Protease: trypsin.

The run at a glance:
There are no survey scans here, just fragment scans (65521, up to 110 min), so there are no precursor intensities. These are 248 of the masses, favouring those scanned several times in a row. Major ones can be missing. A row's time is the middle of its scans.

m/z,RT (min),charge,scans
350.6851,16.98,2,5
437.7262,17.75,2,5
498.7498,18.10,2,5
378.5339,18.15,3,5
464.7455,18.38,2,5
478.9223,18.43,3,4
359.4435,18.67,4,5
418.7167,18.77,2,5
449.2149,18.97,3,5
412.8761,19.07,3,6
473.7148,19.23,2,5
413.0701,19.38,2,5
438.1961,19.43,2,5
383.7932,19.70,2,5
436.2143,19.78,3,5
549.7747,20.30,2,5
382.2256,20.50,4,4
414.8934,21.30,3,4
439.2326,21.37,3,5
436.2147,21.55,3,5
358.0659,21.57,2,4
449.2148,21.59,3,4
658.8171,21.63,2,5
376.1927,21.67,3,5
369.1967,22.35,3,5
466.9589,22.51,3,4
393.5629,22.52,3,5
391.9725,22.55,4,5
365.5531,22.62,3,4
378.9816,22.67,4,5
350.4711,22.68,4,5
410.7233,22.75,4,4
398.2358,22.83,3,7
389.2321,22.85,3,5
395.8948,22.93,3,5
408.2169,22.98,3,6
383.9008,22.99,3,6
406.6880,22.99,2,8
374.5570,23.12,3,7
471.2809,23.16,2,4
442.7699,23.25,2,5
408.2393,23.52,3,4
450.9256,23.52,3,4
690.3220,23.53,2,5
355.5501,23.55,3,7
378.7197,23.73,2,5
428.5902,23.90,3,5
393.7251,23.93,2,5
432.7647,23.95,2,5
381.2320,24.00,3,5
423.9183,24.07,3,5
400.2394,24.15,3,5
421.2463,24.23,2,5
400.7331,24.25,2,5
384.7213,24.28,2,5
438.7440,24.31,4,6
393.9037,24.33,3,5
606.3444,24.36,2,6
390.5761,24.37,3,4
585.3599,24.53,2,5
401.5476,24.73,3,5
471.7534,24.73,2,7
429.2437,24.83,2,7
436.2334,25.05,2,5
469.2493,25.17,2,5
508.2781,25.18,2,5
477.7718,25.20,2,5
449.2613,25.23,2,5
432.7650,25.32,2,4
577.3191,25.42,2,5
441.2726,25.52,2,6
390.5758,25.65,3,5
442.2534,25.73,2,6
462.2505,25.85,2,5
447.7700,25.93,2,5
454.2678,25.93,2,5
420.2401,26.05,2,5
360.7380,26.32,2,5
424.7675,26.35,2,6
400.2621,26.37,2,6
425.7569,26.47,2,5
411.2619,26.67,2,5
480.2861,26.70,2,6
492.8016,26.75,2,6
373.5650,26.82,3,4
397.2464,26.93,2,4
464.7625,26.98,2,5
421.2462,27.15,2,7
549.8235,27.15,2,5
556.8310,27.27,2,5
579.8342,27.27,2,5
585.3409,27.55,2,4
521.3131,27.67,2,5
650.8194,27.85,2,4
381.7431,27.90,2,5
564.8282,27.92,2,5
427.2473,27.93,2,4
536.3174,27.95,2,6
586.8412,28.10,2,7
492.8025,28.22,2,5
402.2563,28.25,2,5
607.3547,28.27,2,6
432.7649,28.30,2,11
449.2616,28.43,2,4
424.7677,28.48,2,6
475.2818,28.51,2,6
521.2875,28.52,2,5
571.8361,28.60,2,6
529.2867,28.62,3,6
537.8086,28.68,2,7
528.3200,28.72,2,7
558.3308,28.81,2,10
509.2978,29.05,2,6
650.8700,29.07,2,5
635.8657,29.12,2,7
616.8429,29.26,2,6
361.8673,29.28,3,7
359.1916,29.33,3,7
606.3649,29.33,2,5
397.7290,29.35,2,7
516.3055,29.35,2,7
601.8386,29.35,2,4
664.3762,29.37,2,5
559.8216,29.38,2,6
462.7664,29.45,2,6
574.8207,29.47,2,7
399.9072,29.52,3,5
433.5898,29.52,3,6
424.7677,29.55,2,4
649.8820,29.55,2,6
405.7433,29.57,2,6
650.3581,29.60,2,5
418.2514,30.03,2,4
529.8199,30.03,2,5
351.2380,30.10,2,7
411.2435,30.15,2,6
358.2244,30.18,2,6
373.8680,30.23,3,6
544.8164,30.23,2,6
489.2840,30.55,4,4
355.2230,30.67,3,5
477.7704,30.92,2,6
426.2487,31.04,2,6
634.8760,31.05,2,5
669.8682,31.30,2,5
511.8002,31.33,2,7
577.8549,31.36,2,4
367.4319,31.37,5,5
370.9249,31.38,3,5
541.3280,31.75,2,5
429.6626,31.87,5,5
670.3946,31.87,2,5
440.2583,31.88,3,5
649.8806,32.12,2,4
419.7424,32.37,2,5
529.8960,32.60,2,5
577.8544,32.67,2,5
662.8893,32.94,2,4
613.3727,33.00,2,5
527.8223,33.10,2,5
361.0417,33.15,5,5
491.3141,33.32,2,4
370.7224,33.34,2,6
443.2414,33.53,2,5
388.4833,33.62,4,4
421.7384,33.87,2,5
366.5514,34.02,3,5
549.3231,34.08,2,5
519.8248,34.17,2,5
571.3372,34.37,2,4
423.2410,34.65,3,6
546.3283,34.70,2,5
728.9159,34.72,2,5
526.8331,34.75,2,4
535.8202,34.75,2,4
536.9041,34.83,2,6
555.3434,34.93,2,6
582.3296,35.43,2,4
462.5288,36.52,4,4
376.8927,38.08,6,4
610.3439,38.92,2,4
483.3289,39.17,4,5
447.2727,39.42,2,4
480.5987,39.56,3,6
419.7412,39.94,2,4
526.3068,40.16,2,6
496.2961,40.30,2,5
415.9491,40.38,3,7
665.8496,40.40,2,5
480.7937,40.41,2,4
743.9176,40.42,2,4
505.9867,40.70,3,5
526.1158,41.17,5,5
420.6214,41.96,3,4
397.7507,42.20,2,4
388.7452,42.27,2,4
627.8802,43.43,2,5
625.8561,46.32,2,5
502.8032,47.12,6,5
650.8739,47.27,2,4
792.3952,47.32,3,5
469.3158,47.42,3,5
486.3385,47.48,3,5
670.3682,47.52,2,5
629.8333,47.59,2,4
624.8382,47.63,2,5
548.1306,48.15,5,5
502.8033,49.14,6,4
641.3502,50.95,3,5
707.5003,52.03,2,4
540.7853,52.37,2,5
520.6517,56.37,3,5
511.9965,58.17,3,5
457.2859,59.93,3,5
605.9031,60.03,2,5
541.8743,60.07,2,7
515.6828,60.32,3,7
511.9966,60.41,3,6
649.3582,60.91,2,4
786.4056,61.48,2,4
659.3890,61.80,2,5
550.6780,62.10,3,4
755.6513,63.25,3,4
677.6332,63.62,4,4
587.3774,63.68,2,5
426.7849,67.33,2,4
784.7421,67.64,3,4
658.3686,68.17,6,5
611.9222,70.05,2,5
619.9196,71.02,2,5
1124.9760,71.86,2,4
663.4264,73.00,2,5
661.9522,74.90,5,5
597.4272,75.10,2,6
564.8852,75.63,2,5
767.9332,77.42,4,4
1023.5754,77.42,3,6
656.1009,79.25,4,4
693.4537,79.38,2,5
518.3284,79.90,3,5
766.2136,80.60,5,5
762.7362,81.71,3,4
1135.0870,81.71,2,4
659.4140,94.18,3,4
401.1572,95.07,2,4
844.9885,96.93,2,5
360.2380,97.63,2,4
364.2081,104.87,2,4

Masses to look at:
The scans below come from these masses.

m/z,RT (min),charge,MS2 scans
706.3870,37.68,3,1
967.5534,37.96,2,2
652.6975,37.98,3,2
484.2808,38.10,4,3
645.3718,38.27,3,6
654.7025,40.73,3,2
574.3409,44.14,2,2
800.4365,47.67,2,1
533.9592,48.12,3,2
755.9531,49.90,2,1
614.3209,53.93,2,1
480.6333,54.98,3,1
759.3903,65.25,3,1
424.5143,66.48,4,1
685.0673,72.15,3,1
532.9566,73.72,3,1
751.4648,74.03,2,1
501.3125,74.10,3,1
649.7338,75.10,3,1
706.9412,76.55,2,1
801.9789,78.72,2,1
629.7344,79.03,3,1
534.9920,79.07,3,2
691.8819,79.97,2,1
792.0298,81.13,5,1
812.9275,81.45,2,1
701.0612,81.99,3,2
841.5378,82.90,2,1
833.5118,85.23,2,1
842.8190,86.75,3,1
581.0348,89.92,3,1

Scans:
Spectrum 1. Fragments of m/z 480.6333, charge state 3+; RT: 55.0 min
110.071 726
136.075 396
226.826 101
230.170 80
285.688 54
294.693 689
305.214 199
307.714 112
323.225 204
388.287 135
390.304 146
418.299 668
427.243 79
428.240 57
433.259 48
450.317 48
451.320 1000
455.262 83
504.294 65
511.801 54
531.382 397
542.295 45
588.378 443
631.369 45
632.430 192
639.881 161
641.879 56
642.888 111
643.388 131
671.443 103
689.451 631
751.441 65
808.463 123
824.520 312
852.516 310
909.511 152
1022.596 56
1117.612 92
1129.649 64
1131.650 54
Peaks accounted for: y(1)+ +K[+304.2071] 451.320 | y(2)+ +H 588.378 | y(2)++ 294.693 | y(3)+ +Y 751.441 | y(4)+ +G 808.463 | y(5)+ +T 909.511 | y(5)++ 455.262 | y(6)+ +I 1022.596 | y(6)++ 511.801 | b(1)+ +[+304.2071]-L 418.299 | b(2)+ +I 531.382 | b(3)+ +T 632.430 | b(4)+ +G 689.451 | b(5)+ +Y 852.516 | b(4)-H2O+ 671.443 | a(1)+ 390.304 | a(5)+ 824.520 | H immonium 110.071 | Y immonium 136.075 | whole tag 305.214
Putative peptide: [+304.2071]-LITGYHK[+304.2071] (secure)

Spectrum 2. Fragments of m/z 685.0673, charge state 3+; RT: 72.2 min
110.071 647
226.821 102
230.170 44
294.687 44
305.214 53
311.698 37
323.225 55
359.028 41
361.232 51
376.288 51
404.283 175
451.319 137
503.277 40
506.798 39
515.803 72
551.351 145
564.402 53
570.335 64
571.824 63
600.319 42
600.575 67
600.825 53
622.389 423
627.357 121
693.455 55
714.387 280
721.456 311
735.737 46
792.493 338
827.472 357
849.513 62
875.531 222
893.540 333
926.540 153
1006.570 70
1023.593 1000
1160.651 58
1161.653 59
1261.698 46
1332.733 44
Peaks accounted for: y(5)+ 570.335 | y(6)+ +G 627.357 | y(7)+ +S 714.387 | y(8)+ +L 827.472 | y(9)+ +V 926.540 | y(10)+ +P 1023.593 | y(11)+ +H 1160.651 | y(12)+ +T 1261.698 | y(13)+ +A 1332.733 | b(1)+ +[+304.2071]-V 404.283 | b(2)+ +F 551.351 | b(3)+ +A 622.389 | b(4)+ +V 721.456 | b(5)+ +A 792.493 | b(6)+ +T 893.540 | b(7)++ +H 515.803 | y(10)-NH3+ 1006.570 | y(11)-H2O++ 571.824 | b(6)-H2O+ 875.531 | b(7)-H2O++ 506.798 | a(1)+ 376.288 | H immonium 110.071 | whole tag 305.214 | y(11)+ M+1 1161.653
Putative peptide: [+304.2071]-VFAVATHPVLSGPAINR (secure)

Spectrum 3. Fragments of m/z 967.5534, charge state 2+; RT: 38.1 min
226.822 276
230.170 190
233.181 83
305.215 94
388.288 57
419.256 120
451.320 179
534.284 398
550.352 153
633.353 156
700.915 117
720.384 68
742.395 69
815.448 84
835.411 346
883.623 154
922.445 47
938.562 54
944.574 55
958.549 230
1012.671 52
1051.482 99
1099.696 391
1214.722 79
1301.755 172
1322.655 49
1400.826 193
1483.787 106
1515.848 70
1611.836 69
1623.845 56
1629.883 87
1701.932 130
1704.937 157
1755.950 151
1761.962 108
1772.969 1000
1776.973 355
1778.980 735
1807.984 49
Peaks accounted for: y(1)+ +K[+304.2071] 451.320 | y(2)+ +K[+304.2071] 883.623 | y(3)+ +E 1012.671 | y(4)+ +S 1099.696 | y(4)++ 550.352 | y(5)+ +D 1214.722 | y(6)+ +S 1301.755 | y(7)+ +V 1400.826 | y(7)++ 700.915 | y(8)+ +D 1515.848 | b(1)+ +[+304.2071]-N 419.256 | b(2)+ +D 534.284 | b(3)+ +V 633.353 | b(4)+ +S 720.384 | b(5)+ +D 835.411 | b(6)+ +S 922.445 | b(7)+ +E 1051.482 | b(8)+ +K[+304.2071] 1483.787 | b(8)++ 742.395 | precursor-H2O++ 958.549 | whole tag 305.215
Putative peptide: [+304.2071]-NDVSDSEK[+304.2071]K[+304.2071] (secure)

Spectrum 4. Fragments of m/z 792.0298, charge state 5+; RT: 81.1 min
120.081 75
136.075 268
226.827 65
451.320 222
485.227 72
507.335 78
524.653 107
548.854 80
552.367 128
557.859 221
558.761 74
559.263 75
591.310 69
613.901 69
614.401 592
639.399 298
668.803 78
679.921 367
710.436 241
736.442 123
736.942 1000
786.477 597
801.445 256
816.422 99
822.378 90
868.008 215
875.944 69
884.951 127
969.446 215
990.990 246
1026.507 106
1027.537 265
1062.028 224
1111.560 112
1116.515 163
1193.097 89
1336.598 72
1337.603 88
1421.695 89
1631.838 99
Peaks accounted for: y(5)+ 591.310 | y(7)+ +PL 801.445 | y(9)+ +PE 1027.537 | y(12)+ +HQE 1421.695 | y(14)+ +PI 1631.838 | y(14)++ 816.422 | y(15)++ +H 884.951 | y(17)++ +PD 990.990 | y(18)++ +A 1026.507 | y(19)++ +A 1062.028 | y(20)++ +V 1111.560 | y(21)++ +Y 1193.097 | b(3)++ +[+304.2071]-K[+304.2071]LY 507.335 | b(4)++ +T 557.859 | b(5)++ +L 614.401 | b(6)++ +M 679.921 | b(7)++ +N 736.942 | b(8)++ +V 786.477 | b(9)++ +Y 868.008 | y(15)-H2O++ 875.944 | b(4)-H2O++ 548.854 | Y immonium 136.075
Putative peptide: [+304.2071]-K[+304.2071]LYTLMNVYVAAPDHPIHQEPEPLSEVTR (secure)

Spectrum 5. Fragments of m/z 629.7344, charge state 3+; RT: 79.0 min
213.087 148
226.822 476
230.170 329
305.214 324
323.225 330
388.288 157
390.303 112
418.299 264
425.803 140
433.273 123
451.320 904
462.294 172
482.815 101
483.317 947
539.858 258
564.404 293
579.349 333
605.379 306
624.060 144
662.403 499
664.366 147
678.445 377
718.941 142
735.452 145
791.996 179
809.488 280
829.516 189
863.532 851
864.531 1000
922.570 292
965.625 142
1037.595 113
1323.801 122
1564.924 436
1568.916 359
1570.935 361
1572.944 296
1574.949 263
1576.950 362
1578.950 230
Peaks accounted for: y(1)+ +K[+304.2071] 451.320 | y(2)+ +L 564.404 | y(3)+ +N 678.445 | y(4)+ +M 809.488 | y(5)+ +L 922.570 | y(6)+ +D 1037.595 | y(7)++ +K[+304.2071] 735.452 | b(1)+ +[+304.2071]-L 418.299 | b(2)++ +K[+304.2071] 425.803 | b(3)+ +D 965.625 | b(3)++ 483.317 | b(4)++ +L 539.858 | b(5)++ +M 605.379 | b(6)+ +N 1323.801 | b(6)++ 662.403 | b(7)++ +L 718.941 | a(1)+ 390.303 | precursor-NH3+++ 624.060 | whole tag 305.214
Putative peptide: [+304.2071]-LK[+304.2071]DLMNLK[+304.2071] (secure)

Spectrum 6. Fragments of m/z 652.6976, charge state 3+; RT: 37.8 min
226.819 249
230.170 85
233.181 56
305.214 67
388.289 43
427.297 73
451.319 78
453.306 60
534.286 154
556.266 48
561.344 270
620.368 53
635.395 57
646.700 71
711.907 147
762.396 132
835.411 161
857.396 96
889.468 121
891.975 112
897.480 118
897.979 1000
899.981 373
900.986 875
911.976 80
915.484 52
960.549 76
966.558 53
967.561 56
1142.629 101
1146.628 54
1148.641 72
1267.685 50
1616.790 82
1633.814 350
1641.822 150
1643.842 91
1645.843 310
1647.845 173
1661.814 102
Peaks accounted for: y(1)+ +K[+304.2071] 451.319 | y(7)++ 711.907 | b(2)+ +[+304.2071]-ND 534.286 | b(5)+ +VSD[+21.9819] 857.396 | precursor-H2O+++ 646.700 | whole tag 305.214
Putative peptide: [+304.2071]-NDVSDSEK[+304.2071]K[+304.2071] with a sodium ion in place of a proton (+21.982 Da); the site is not settled (outside chance)

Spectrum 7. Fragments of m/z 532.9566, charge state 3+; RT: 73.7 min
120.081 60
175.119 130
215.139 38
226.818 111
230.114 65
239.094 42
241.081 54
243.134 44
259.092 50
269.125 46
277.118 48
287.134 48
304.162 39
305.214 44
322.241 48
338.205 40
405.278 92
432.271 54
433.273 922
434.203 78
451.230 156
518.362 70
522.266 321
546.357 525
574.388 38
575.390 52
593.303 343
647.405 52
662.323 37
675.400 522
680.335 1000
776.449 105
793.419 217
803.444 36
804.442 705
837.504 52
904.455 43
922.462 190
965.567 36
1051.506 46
Peaks accounted for: y(1)+ +R 175.119 | y(2)+ +E 304.162 | y(3)+ +F 451.230 | y(4)+ +A 522.266 | y(5)+ +A 593.303 | y(6)+ +S 680.335 | y(7)+ +I 793.419 | y(8)+ +E 922.462 | y(9)+ +E 1051.506 | b(1)+ +[+304.2071]-Q 433.273 | b(2)+ +I 546.357 | b(3)+ +E 675.400 | b(4)+ +E 804.442 | y(2)-NH3+ 287.134 | y(3)-NH3+ 434.203 | y(6)-H2O+ 662.323 | y(8)-H2O+ 904.455 | a(1)+ 405.278 | a(2)+ 518.362 | a(3)+ 647.405 | a(4)+ 776.449 | internal IE-CO 215.139 | internal SAA 230.114 | internal EE-H2O 241.081 | internal IE 243.134 | internal EE 259.092 | internal FE 277.118 | F immonium 120.081 | whole tag 305.214
Putative peptide: [+304.2071]-QIEEISAAFER (secure)

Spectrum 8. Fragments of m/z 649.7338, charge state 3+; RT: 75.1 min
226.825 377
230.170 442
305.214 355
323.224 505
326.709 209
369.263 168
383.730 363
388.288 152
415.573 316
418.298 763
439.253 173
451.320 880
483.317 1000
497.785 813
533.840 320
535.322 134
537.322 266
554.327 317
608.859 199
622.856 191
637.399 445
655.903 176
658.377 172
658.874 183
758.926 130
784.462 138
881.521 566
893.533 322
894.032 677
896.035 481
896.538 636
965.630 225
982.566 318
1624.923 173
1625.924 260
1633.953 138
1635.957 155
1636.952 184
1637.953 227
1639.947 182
Peaks accounted for: y(1)+ +K[+304.2071] 451.320 | y(2)+ +W 637.399 | y(3)+ +F 784.462 | y(4)+ +P 881.521 | y(5)+ +T 982.566 | b(1)++ +[+304.2071]-K[+304.2071] 369.263 | b(3)+ +LD 965.630 | b(3)++ 483.317 | b(4)++ +T 533.840 | b(6)++ +PF 655.903 | whole tag 305.214
Putative peptide: [+304.2071]-K[+304.2071]LDTPFWK[+304.2071] (secure)

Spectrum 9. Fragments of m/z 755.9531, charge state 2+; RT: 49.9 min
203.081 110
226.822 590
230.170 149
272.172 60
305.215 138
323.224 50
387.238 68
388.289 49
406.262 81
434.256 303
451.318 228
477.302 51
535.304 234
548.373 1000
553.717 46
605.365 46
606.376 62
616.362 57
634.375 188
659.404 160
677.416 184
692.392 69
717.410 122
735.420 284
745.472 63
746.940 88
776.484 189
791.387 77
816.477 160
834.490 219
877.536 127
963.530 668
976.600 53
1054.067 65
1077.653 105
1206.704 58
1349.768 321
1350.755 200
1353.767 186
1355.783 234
Peaks accounted for: y(1)+ +K[+304.2071] 451.318 | y(2)+ +P 548.373 | y(3)+ +E 677.416 | y(4)+ +V 776.484 | y(5)+ +T 877.536 | y(6)+ +V 976.600 | y(7)+ +T 1077.653 | b(1)+ +[+304.2071]-E 434.256 | b(2)+ +T 535.304 | b(3)+ +V 634.375 | b(4)+ +T 735.420 | b(5)+ +V 834.490 | b(6)+ +E 963.530 | y(3)-H2O+ 659.404 | b(3)-H2O+ 616.362 | b(4)-H2O+ 717.410 | b(5)-H2O+ 816.477 | a(1)+ 406.262 | a(3)+ 606.376 | precursor-H2O++ 746.940 | whole tag 305.215
Putative peptide: [+304.2071]-ETVTVEPK[+304.2071] (secure)

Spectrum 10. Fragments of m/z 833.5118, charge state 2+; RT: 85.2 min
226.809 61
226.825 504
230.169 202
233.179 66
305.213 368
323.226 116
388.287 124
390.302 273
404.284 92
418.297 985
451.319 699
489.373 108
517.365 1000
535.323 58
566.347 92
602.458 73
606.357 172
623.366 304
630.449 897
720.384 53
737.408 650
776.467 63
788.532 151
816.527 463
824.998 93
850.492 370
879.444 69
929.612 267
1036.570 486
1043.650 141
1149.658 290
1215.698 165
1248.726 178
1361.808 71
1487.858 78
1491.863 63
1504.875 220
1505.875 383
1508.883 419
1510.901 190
Peaks accounted for: y(1)+ +K[+304.2071] 451.319 | y(2)+ +D 566.347 | y(3)+ +G 623.366 | y(4)+ +N 737.408 | y(5)+ +I 850.492 | y(6)+ +W 1036.570 | y(7)+ +I 1149.658 | y(8)+ +V 1248.726 | b(1)+ +[+304.2071]-L 418.297 | b(2)+ +V 517.365 | b(3)+ +I 630.449 | b(4)+ +W 816.527 | b(5)+ +I 929.612 | b(6)+ +N 1043.650 | b(8)+ +GD 1215.698 | y(4)-NH3+ 720.384 | a(1)+ 390.302 | a(2)+ 489.373 | a(3)+ 602.458 | a(4)+ 788.532 | precursor-NH3++ 824.998 | whole tag 305.213
Putative peptide: [+304.2071]-LVIWINGDK[+304.2071] (secure)

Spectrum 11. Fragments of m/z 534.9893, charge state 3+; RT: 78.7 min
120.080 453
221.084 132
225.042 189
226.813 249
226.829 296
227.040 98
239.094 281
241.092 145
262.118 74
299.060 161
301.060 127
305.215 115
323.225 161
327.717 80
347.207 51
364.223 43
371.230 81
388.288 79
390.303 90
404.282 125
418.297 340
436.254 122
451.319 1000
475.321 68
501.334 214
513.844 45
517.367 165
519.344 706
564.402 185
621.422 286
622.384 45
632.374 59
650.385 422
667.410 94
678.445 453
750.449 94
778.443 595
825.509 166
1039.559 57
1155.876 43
Peaks accounted for: y(1)+ +K[+304.2071] 451.319 | y(2)+ +L 564.402 | y(3)+ +G 621.422 | y(4)+ +G 678.445 | y(5)+ +F 825.509 | b(1)+ +[+304.2071]-I 418.297 | b(2)+ +T 519.344 | b(3)+ +M 650.385 | b(4)+ +Q 778.443 | b(7)+ +FGG 1039.559 | b(2)-H2O+ 501.334 | b(3)-H2O+ 632.374 | a(1)+ 390.303 | a(3)+ 622.384 | a(4)+ 750.449 | internal FGG 262.118 | F immonium 120.080 | whole tag 305.215
Putative peptide: [+304.2071]-ITMQFGGLK[+304.2071] (secure)

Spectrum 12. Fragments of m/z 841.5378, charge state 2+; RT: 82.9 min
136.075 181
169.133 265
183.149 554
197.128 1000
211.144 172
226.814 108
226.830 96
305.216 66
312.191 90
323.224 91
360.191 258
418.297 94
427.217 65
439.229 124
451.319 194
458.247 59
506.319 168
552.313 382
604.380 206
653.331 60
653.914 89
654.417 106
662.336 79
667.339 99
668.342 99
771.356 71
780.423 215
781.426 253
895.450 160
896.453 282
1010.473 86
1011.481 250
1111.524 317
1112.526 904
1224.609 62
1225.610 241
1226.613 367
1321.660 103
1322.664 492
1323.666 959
Peaks accounted for: y(1)+ +K[+304.2071] 451.319 | b(1)+ +[+304.2071]-I 418.297 | whole tag 305.216
Putative peptide: [+304.2071]-IINVISTSVK[+304.2071] (uncertain)

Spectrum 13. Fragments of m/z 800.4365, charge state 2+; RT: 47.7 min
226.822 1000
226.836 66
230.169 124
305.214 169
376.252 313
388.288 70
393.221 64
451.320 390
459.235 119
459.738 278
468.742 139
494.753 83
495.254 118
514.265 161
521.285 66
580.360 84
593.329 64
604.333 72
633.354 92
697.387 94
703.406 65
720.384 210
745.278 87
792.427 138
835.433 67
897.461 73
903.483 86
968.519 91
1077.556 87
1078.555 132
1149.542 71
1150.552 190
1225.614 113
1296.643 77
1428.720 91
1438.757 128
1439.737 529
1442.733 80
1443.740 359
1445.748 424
Peaks accounted for: y(1)+ +K[+304.2071] 451.320 | y(3)+ +MD 697.387 | y(5)+ +AE 897.461 | b(1)+ +[+304.2071]-A 376.252 | b(4)+ +NGG 604.333 | b(5)+ +V 703.406 | b(7)+ +AE 903.483 | b(9)+ +MD 1149.542 | whole tag 305.214
Putative peptide: [+304.2071]-ANGGVAEMDK[+304.2071] (secure)

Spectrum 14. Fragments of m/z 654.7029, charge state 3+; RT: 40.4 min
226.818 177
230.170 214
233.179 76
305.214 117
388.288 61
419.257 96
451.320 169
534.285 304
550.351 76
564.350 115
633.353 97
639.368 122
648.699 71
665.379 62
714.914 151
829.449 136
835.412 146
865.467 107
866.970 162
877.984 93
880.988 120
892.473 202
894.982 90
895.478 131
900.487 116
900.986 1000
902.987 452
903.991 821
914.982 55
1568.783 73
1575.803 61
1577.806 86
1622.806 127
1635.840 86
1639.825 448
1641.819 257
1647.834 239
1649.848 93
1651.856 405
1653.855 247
Relative to scan 3, this peptide measures about 27.99 Da heavier. Recurring here: scan 3's b(1)+, b(2)+, b(3)+, b(5)+ and y(1)+. Moved by the same mass, divided by the ion's charge: that scan's y(4)++ to 564.350, y(7)++ to 714.914.
Peaks accounted for: y(1)+ +K[+304.2071] 451.320 | y(4)++ +S[+27.9949]EK[+304.2071] 564.350 | y(6)++ +SD 665.379 | y(7)++ +V 714.914 | b(1)+ +[+304.2071]-N 419.257 | b(2)+ +D 534.285 | b(3)+ +V 633.353 | b(5)+ +SD 835.412 | precursor-H2O+++ 648.699 | whole tag 305.214
Putative peptide: [+304.2071]-NDVSDS[+27.9949]EK[+304.2071]K[+304.2071] (probable)

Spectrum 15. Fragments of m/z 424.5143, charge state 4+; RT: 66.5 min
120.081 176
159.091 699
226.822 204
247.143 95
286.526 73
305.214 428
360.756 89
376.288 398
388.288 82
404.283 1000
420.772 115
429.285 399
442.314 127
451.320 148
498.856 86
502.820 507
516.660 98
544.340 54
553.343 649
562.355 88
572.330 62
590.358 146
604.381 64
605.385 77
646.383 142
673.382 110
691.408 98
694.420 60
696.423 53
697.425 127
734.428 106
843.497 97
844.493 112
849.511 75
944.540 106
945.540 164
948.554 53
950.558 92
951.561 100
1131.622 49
Peaks accounted for: y(1)+ +K[+304.2071] 451.320 | y(3)++ +LR 360.756 | y(4)++ +H 429.285 | y(4)+++ 286.526 | y(5)++ +F 502.820 | y(6)++ +T 553.343 | y(7)++ +W 646.383 | b(1)+ +[+304.2071]-V 404.283 | b(2)+ +W 590.358 | b(3)+ +T 691.408 | y(4)-NH3++ 420.772 | y(6)-H2O++ 544.340 | a(1)+ 376.288 | F immonium 120.081 | W immonium 159.091 | whole tag 305.214
Putative peptide: [+304.2071]-VWTFHLRK[+304.2071] (secure)

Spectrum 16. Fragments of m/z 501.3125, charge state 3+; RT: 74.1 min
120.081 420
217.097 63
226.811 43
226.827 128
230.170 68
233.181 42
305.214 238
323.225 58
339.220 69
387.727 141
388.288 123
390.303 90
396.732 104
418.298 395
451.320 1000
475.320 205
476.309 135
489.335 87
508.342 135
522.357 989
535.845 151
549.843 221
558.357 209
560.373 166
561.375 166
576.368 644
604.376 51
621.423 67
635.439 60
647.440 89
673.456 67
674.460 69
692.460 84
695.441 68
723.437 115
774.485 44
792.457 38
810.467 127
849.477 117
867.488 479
Peaks accounted for: y(1)+ +K[+304.2071] 451.320 | y(2)+ +A 522.357 | y(3)+ +L 635.439 | y(4)+ +G 692.460 | b(1)+ +[+304.2071]-L 418.298 | b(2)+ +G 475.320 | b(3)+ +T 576.368 | b(4)+ +F 723.437 | b(5)+ +S 810.467 | b(6)+ +G 867.488 | b(3)-H2O+ 558.357 | b(5)-H2O+ 792.457 | b(6)-H2O+ 849.477 | a(1)+ 390.303 | a(4)+ 695.441 | F immonium 120.081 | whole tag 305.214
Putative peptide: [+304.2071]-LGTFSGLAK[+304.2071] (secure)

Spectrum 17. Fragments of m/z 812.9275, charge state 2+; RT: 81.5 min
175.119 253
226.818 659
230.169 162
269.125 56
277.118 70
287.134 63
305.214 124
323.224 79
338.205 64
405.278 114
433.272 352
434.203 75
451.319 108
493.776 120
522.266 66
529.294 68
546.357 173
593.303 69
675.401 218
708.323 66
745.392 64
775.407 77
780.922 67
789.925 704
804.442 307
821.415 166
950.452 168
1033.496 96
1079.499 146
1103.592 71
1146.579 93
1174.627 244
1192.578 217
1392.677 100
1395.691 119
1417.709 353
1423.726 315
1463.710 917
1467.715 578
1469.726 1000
Compared with scan 7, the neutral mass is about 27.99 Da heavier. Shared peaks include scan 7's b(1)+, b(2)+, b(3)+, b(4)+, y(1)+, y(4)+ and y(5)+. Shifted by that mass: scan 7's y(6)+ to 708.323, y(7)+ to 821.415, y(8)+ to 950.452, y(9)+ to 1079.499.
Peaks accounted for: y(1)+ +R 175.119 | y(4)+ +AFE 522.266 | y(5)+ +A 593.303 | y(6)+ +S[+27.9949] 708.323 | y(7)+ +I 821.415 | y(8)+ +E 950.452 | y(9)+ +E 1079.499 | y(10)+ +I 1192.578 | b(1)+ +[+304.2071]-Q 433.272 | b(2)+ +I 546.357 | b(3)+ +E 675.401 | b(4)+ +E 804.442 | b(7)+ +IS[+27.9949]A 1103.592 | b(8)+ +A 1174.627 | y(2)-NH3+ 287.134 | y(3)-NH3+ 434.203 | a(1)+ 405.278 | whole tag 305.214
Putative peptide: [+304.2071]-QIEEIS[+27.9949]AAFER (probable)

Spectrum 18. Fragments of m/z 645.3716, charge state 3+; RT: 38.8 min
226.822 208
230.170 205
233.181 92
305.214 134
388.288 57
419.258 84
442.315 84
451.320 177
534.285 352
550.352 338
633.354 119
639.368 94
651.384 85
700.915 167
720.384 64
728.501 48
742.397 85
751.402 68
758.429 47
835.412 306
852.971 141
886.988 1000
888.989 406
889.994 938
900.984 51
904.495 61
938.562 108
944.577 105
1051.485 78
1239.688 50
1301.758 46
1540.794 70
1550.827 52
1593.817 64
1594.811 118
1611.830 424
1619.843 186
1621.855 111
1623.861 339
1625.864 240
The same neutral mass as scan 3, in a different charge state. Shared peaks include that scan's b(4)+, b(5)+, b(7)+, b(8)++, y(1)+, y(4)++, y(6)+ and y(7)++.
Peaks accounted for: y(1)+ +K[+304.2071] 451.320 | y(2)++ +K[+304.2071] 442.315 | y(4)++ +SE 550.352 | y(6)+ +SD 1301.758 | y(6)++ 651.384 | y(7)++ +V 700.915 | y(8)++ +D 758.429 | b(1)+ +[+304.2071]-N 419.258 | b(2)+ +D 534.285 | b(3)+ +V 633.354 | b(4)+ +S 720.384 | b(5)+ +D 835.412 | b(7)+ +SE 1051.485 | b(8)++ +K[+304.2071] 742.397 | precursor-H2O+++ 639.368 | whole tag 305.214
Putative peptide: [+304.2071]-NDVSDSEK[+304.2071]K[+304.2071] (secure)

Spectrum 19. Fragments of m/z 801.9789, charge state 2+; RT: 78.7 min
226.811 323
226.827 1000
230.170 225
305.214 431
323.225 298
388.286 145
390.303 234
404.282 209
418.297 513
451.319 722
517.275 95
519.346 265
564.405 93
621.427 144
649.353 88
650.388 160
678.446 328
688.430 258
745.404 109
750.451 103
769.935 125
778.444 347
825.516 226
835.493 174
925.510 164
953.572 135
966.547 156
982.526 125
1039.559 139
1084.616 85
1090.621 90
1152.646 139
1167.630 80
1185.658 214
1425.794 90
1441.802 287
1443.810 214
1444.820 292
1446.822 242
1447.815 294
Same neutral mass as scan 11, at another charge and at about the same time. The peaks in common include that scan's b(3)+, b(4)+, b(7)+, y(1)+, y(2)+, y(3)+, y(4)+ and y(5)+.
Peaks accounted for: y(1)+ +K[+304.2071] 451.319 | y(2)+ +L 564.405 | y(3)+ +G 621.427 | y(4)+ +G 678.446 | y(5)+ +F 825.516 | y(6)+ +Q 953.572 | y(7)+ +M 1084.616 | y(8)+ +T 1185.658 | b(1)+ +[+304.2071]-I 418.297 | b(2)+ +T 519.346 | b(3)+ +M 650.388 | b(4)+ +Q 778.444 | b(5)+ +F 925.510 | b(6)+ +G 982.526 | b(7)+ +G 1039.559 | b(8)+ +L 1152.646 | a(1)+ 390.303 | a(4)+ 750.451 | whole tag 305.214
Putative peptide: [+304.2071]-ITMQFGGLK[+304.2071] (secure)

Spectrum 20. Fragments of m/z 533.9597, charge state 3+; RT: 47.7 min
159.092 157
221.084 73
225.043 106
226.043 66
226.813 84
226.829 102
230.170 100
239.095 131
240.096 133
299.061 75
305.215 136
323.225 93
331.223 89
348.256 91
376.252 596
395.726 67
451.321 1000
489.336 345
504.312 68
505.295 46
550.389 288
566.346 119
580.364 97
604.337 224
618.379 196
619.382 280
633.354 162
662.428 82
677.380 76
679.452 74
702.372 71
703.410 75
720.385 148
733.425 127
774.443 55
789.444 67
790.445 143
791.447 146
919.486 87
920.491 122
The same neutral mass as scan 13, at another charge and at about the same time. The peaks in common include scan 13's b(1)+, b(4)+, b(5)+ and y(1)+.
Peaks accounted for: y(1)+ +K[+304.2071] 451.321 | y(2)+ +D 566.346 | b(1)+ +[+304.2071]-A 376.252 | b(4)+ +NGG 604.337 | b(5)+ +V 703.410 | b(6)+ +A 774.443 | a(1)+ 348.256 | whole tag 305.215
Putative peptide: [+304.2071]-ANGGVAEMDK[+304.2071] (secure)

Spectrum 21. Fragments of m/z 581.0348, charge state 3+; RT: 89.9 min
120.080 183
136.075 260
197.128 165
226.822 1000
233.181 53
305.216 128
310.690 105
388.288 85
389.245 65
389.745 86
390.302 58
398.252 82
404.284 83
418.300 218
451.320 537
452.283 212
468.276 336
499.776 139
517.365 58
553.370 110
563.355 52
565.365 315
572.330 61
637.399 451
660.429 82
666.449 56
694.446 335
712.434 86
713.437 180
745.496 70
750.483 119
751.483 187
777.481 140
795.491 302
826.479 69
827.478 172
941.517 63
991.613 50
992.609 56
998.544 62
Peaks accounted for: y(1)+ +K[+304.2071] 451.320 | y(2)+ +W 637.399 | y(3)+ +L 750.483 | b(1)+ +[+304.2071]-Y 468.276 | b(3)+ +IL 694.446 | b(4)+ +T 795.491 | b(6)+ +PV 991.613 | y(2)-NH3++ 310.690 | b(2)-H2O+ 563.355 | b(4)-H2O+ 777.481 | a(2)+ 553.370 | a(3)+ 666.449 | internal PV 197.128 | Y immonium 136.075 | whole tag 305.216 | b(6)+ M+1 992.609
Putative peptide: [+304.2071]-YILTPVLWK[+304.2071] (secure)

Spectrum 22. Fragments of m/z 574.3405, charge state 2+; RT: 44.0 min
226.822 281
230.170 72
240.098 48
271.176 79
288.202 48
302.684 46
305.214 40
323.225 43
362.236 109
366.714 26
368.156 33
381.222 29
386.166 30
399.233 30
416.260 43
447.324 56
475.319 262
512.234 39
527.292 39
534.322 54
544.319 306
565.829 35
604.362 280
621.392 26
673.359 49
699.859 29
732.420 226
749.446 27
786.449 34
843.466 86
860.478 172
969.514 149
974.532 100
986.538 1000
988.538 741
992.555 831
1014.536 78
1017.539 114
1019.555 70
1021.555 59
Peaks accounted for: y(2)+ +LR 288.202 | y(3)+ +Q 416.260 | y(4)+ +Q 544.319 | y(5)+ +E 673.359 | y(6)+ +I 786.449 | b(1)+ +[+304.2071]-G 362.236 | b(2)+ +I 475.319 | b(3)+ +E 604.362 | b(4)+ +Q 732.420 | b(5)+ +Q 860.478 | y(2)-NH3+ 271.176 | y(3)-NH3+ 399.233 | y(4)-NH3+ 527.292 | a(2)+ 447.324 | precursor-NH3++ 565.829 | internal EQQ-H2O 368.156 | internal EQQ 386.166 | whole tag 305.214
Putative peptide: [+304.2071]-GIEQQLR (secure)

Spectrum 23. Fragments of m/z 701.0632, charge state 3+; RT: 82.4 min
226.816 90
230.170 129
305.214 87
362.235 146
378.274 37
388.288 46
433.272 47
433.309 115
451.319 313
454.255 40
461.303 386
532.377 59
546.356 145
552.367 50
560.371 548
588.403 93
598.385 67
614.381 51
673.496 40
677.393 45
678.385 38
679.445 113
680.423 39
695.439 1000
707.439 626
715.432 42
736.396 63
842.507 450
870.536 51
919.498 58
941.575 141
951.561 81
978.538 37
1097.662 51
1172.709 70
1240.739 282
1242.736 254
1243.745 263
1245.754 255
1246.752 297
Peaks accounted for: y(1)+ +K[+304.2071] 451.319 | y(2)+ +Y 614.381 | y(3)+ +T 715.432 | b(1)+ +[+304.2071]-Q 433.272 | b(2)+ +L 546.356 | b(3)+ +M 677.393 | b(5)+ +QN 919.498 | y(1)-H2O+ 433.309 | whole tag 305.214
Putative peptide: [+304.2071]-QLMQNIPAWTYK[+304.2071] (probable)
Looks chimeric with: [+304.2071]-GVVFPFK[+304.2071], 2+, precursor 701.44. Ions: b(2)+ 461.303 | b(3)+ 560.371 | y(2)+ 598.385 | y(3)+ 695.439 | b(4)+ 707.439 | y(4)+ 842.507 | y(5)+ 941.575 | b(6)+ 951.561

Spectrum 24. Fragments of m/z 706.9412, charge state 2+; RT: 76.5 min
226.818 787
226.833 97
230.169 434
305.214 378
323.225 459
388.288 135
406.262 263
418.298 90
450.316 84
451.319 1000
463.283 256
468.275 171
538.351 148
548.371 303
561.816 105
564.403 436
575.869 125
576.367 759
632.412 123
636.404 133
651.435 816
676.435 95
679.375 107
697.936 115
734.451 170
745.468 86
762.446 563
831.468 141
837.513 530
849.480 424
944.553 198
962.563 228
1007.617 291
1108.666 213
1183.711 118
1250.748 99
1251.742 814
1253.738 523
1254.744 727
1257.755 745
Peaks accounted for: y(1)+ +K[+304.2071] 451.319 | y(2)+ +L 564.403 | y(3)+ +S 651.435 | y(4)+ +W 837.513 | y(6)+ +GL 1007.617 | b(1)+ +[+304.2071]-T 406.262 | b(2)+ +G 463.283 | b(3)+ +L 576.367 | b(4)+ +W 762.446 | b(5)+ +S 849.480 | b(6)+ +L 962.563 | b(5)-H2O+ 831.468 | b(6)-H2O+ 944.553 | a(3)+ 548.371 | a(4)+ 734.451 | precursor-H2O++ 697.936 | whole tag 305.214
Putative peptide: [+304.2071]-TGLWSLK[+304.2071] (probable)

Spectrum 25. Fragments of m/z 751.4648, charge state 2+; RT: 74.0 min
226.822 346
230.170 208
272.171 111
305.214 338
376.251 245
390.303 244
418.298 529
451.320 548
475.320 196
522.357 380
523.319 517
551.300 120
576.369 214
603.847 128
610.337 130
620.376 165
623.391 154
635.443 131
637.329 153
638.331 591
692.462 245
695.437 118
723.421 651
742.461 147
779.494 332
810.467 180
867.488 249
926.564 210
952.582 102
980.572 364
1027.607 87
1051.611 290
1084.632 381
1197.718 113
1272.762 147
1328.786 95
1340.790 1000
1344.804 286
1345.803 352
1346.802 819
The same neutral mass as scan 16, in a different charge state and at about the same time. The peaks in common include that scan's b(2)+, b(3)+, b(5)+, b(6)+, y(1)+, y(2)+, y(3)+ and y(4)+.
Peaks accounted for: y(1)+ +K[+304.2071] 451.320 | y(2)+ +A 522.357 | y(3)+ +L 635.443 | y(4)+ +G 692.462 | y(5)+ +S 779.494 | y(6)+ +F 926.564 | y(7)+ +T 1027.607 | y(8)+ +G 1084.632 | b(1)+ +[+304.2071]-L 418.298 | b(2)+ +G 475.320 | b(3)+ +T 576.369 | b(5)+ +FS 810.467 | b(6)+ +G 867.488 | b(7)+ +L 980.572 | b(8)+ +A 1051.611 | a(1)+ 390.303 | a(7)+ 952.582 | precursor-H2O++ 742.461 | whole tag 305.214
Putative peptide: [+304.2071]-LGTFSGLAK[+304.2071] (secure)

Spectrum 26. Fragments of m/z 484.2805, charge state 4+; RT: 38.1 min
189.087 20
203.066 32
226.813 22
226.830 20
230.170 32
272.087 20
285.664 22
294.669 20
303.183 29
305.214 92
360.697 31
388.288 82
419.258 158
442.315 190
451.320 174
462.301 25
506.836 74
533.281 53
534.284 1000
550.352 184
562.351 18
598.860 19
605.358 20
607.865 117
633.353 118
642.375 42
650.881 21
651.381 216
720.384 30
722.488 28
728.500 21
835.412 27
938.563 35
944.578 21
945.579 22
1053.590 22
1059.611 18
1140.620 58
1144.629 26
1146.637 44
Same neutral mass as scan 18, in a different charge state. The peaks in common include that scan's b(2)+, b(3)+, b(4)+, b(5)+, y(1)+, y(2)++, y(4)++ and y(6)++.
Peaks accounted for: y(1)+ +K[+304.2071] 451.320 | y(2)++ +K[+304.2071] 442.315 | y(3)++ +E 506.836 | y(4)++ +S 550.352 | y(5)++ +D 607.865 | y(6)++ +S 651.381 | b(1)+ +[+304.2071]-N 419.258 | b(2)+ +D 534.284 | b(3)+ +V 633.353 | b(4)+ +S 720.384 | b(5)+ +D 835.412 | y(5)-H2O++ 598.860 | y(6)-H2O++ 642.375 | a(3)+ 605.358 | internal SD 203.066 | internal EK[+304.2071] 562.351 | whole tag 305.214
Putative peptide: [+304.2071]-NDVSDSEK[+304.2071]K[+304.2071] (secure)

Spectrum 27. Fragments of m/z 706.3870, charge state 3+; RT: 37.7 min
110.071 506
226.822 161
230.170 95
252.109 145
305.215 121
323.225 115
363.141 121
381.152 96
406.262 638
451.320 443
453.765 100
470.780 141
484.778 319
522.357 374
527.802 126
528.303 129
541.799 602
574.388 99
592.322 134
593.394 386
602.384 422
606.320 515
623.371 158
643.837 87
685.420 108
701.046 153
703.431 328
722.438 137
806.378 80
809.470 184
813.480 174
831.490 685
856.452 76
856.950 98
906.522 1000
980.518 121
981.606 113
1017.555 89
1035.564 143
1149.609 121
Peaks accounted for: y(1)+ +K[+304.2071] 451.320 | y(2)+ +A 522.357 | y(3)+ +A 593.394 | y(4)+ +E 722.438 | y(5)+ +S 809.470 | y(6)+ +P 906.522 | y(6)++ 453.765 | y(7)+ +E 1035.564 | y(8)+ +N 1149.609 | y(9)++ +H 643.837 | y(13)++ 856.452 | b(1)+ +[+304.2071]-T 406.262 | b(3)+ +PV 602.384 | b(4)+ +T 703.431 | b(5)+ +Q 831.490 | b(6)++ +H 484.778 | b(7)++ +N 541.799 | b(8)++ +E 606.320 | y(7)-H2O+ 1017.555 | b(4)-H2O+ 685.420 | b(5)-H2O+ 813.480 | a(3)+ 574.388 | internal HN 252.109 | internal HNE-H2O 363.141 | internal HNE 381.152 | H immonium 110.071 | whole tag 305.215 | y(13)++ M+1 856.950
Putative peptide: [+304.2071]-TPVTQHNEPSEAAK[+304.2071] (secure)

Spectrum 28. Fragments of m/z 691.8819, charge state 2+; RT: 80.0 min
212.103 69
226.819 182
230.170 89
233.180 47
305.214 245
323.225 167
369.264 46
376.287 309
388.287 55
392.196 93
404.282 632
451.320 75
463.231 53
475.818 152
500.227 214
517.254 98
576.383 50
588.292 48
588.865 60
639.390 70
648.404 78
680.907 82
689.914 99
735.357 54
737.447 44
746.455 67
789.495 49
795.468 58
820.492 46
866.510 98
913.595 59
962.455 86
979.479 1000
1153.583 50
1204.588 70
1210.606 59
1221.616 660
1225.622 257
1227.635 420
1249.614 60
Peaks accounted for: y(4)+ 517.254 | y(5)+ +A 588.292 | y(6)+ +F 735.357 | y(8)+ +PF 979.479 | b(1)+ +[+304.2071]-V 404.282 | b(3)+ +PF 648.404 | b(4)+ +F 795.468 | b(5)+ +A 866.510 | y(4)-NH3+ 500.227 | y(8)-NH3+ 962.455 | a(1)+ 376.287 | internal PN 212.103 | internal PFF 392.196 | internal PFFA 463.231 | whole tag 305.214
Putative peptide: [+304.2071]-VPFFAPNMR (secure)

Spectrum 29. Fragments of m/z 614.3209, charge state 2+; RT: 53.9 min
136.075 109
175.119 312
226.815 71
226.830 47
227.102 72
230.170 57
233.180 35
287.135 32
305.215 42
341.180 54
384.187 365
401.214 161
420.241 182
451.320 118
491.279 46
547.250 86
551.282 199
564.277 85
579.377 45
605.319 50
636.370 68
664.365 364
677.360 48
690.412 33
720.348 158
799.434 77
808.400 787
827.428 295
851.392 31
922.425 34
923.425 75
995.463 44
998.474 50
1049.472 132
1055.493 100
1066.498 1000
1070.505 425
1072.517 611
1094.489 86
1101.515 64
Peaks accounted for: y(1)+ +R 175.119 | y(3)+ +PE 401.214 | y(4)+ +Y 564.277 | y(5)+ +L 677.360 | y(6)+ +M 808.400 | b(1)+ +[+304.2071]-D 420.241 | b(2)+ +M 551.282 | b(3)+ +L 664.365 | b(4)+ +Y 827.428 | y(2)-NH3+ 287.135 | y(3)-NH3+ 384.187 | y(4)-NH3+ 547.250 | a(3)+ 636.370 | a(4)+ 799.434 | precursor-H2O++ 605.319 | internal PE 227.102 | Y immonium 136.075 | whole tag 305.215
Putative peptide: [+304.2071]-DMLYPER (secure)

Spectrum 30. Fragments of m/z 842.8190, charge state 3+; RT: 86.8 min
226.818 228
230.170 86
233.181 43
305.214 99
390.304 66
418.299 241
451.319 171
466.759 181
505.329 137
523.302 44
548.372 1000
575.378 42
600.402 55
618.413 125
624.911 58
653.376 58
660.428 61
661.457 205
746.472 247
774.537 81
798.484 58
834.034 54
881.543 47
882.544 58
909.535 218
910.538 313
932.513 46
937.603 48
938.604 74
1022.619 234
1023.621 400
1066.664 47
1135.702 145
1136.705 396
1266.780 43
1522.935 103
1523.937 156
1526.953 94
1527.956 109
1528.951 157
Peaks accounted for: y(1)+ +K[+304.2071] 451.319 | y(3)+ +SD 653.376 | b(5)++ 575.378 | b(6)++ +V 624.911 | b(7)++ +A 660.428 | b(9)++ +FE 798.484 | whole tag 305.214
Putative peptide: [+304.2071]-TK[+304.2071]TPLVAFEMFSDK[+304.2071] (probable)

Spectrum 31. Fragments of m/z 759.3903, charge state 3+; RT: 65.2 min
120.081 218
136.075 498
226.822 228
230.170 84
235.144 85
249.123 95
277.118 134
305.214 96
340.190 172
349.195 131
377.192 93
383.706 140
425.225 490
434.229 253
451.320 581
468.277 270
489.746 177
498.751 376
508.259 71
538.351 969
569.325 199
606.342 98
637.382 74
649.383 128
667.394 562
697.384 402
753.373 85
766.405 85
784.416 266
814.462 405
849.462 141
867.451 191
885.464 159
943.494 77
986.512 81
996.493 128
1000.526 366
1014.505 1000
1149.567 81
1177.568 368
Peaks accounted for: y(1)+ +K[+304.2071] 451.320 | y(2)+ +S 538.351 | y(3)+ +E 667.394 | y(4)+ +F 814.462 | y(6)+ +GE 1000.526 | b(1)+ +[+304.2071]-Y 468.277 | b(2)+ +T 569.325 | b(3)+ +Q 697.384 | b(4)+ +S 784.416 | b(5)+ +T 885.464 | b(6)+ +E 1014.505 | b(7)+ +Y 1177.568 | y(3)-H2O+ 649.383 | b(4)-H2O+ 766.405 | b(5)-H2O+ 867.451 | b(6)-H2O+ 996.493 | a(6)+ 986.512 | a(7)+ 1149.567 | internal EF-CO 249.123 | internal EF 277.118 | F immonium 120.081 | Y immonium 136.075 | whole tag 305.214
Putative peptide: [+304.2071]-YTQSTEYVGEFESK[+304.2071] (secure)

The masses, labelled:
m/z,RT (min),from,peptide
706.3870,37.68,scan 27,[+304.2071]-TPVTQHNEPSEAAK[+304.2071]
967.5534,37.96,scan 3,[+304.2071]-NDVSDSEK[+304.2071]K[+304.2071]
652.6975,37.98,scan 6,[+304.2071]-NDVSDSEK[+304.2071]K[+304.2071] + a sodium ion in place of a proton (+21.982 Da) (site open) (only a guess)
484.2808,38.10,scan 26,[+304.2071]-NDVSDSEK[+304.2071]K[+304.2071]
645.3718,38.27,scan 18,[+304.2071]-NDVSDSEK[+304.2071]K[+304.2071]
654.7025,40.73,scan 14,[+304.2071]-NDVSDS[+27.9949]EK[+304.2071]K[+304.2071]
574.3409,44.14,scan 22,[+304.2071]-GIEQQLR
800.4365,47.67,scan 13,[+304.2071]-ANGGVAEMDK[+304.2071]
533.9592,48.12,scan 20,[+304.2071]-ANGGVAEMDK[+304.2071]
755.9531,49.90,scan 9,[+304.2071]-ETVTVEPK[+304.2071]
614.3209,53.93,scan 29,[+304.2071]-DMLYPER
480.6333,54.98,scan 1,[+304.2071]-LITGYHK[+304.2071]
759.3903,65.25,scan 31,[+304.2071]-YTQSTEYVGEFESK[+304.2071]
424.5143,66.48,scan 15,[+304.2071]-VWTFHLRK[+304.2071]
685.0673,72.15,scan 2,[+304.2071]-VFAVATHPVLSGPAINR
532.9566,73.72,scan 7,[+304.2071]-QIEEISAAFER
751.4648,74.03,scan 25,[+304.2071]-LGTFSGLAK[+304.2071]
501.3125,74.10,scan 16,[+304.2071]-LGTFSGLAK[+304.2071]
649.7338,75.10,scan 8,[+304.2071]-K[+304.2071]LDTPFWK[+304.2071]
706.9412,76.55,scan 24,[+304.2071]-TGLWSLK[+304.2071]
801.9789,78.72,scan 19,[+304.2071]-ITMQFGGLK[+304.2071]
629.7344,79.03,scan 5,[+304.2071]-LK[+304.2071]DLMNLK[+304.2071]
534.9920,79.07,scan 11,[+304.2071]-ITMQFGGLK[+304.2071]
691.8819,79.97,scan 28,[+304.2071]-VPFFAPNMR
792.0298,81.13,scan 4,[+304.2071]-K[+304.2071]LYTLMNVYVAAPDHPIHQEPEPLSEVTR
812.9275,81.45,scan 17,[+304.2071]-QIEEIS[+27.9949]AAFER
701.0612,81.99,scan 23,[+304.2071]-QLMQNIPAWTYK[+304.2071]
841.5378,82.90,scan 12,[+304.2071]-IINVISTSVK[+304.2071] (uncertain)
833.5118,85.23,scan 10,[+304.2071]-LVIWINGDK[+304.2071]
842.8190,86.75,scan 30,[+304.2071]-TK[+304.2071]TPLVAFEMFSDK[+304.2071]
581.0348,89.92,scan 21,[+304.2071]-YILTPVLWK[+304.2071]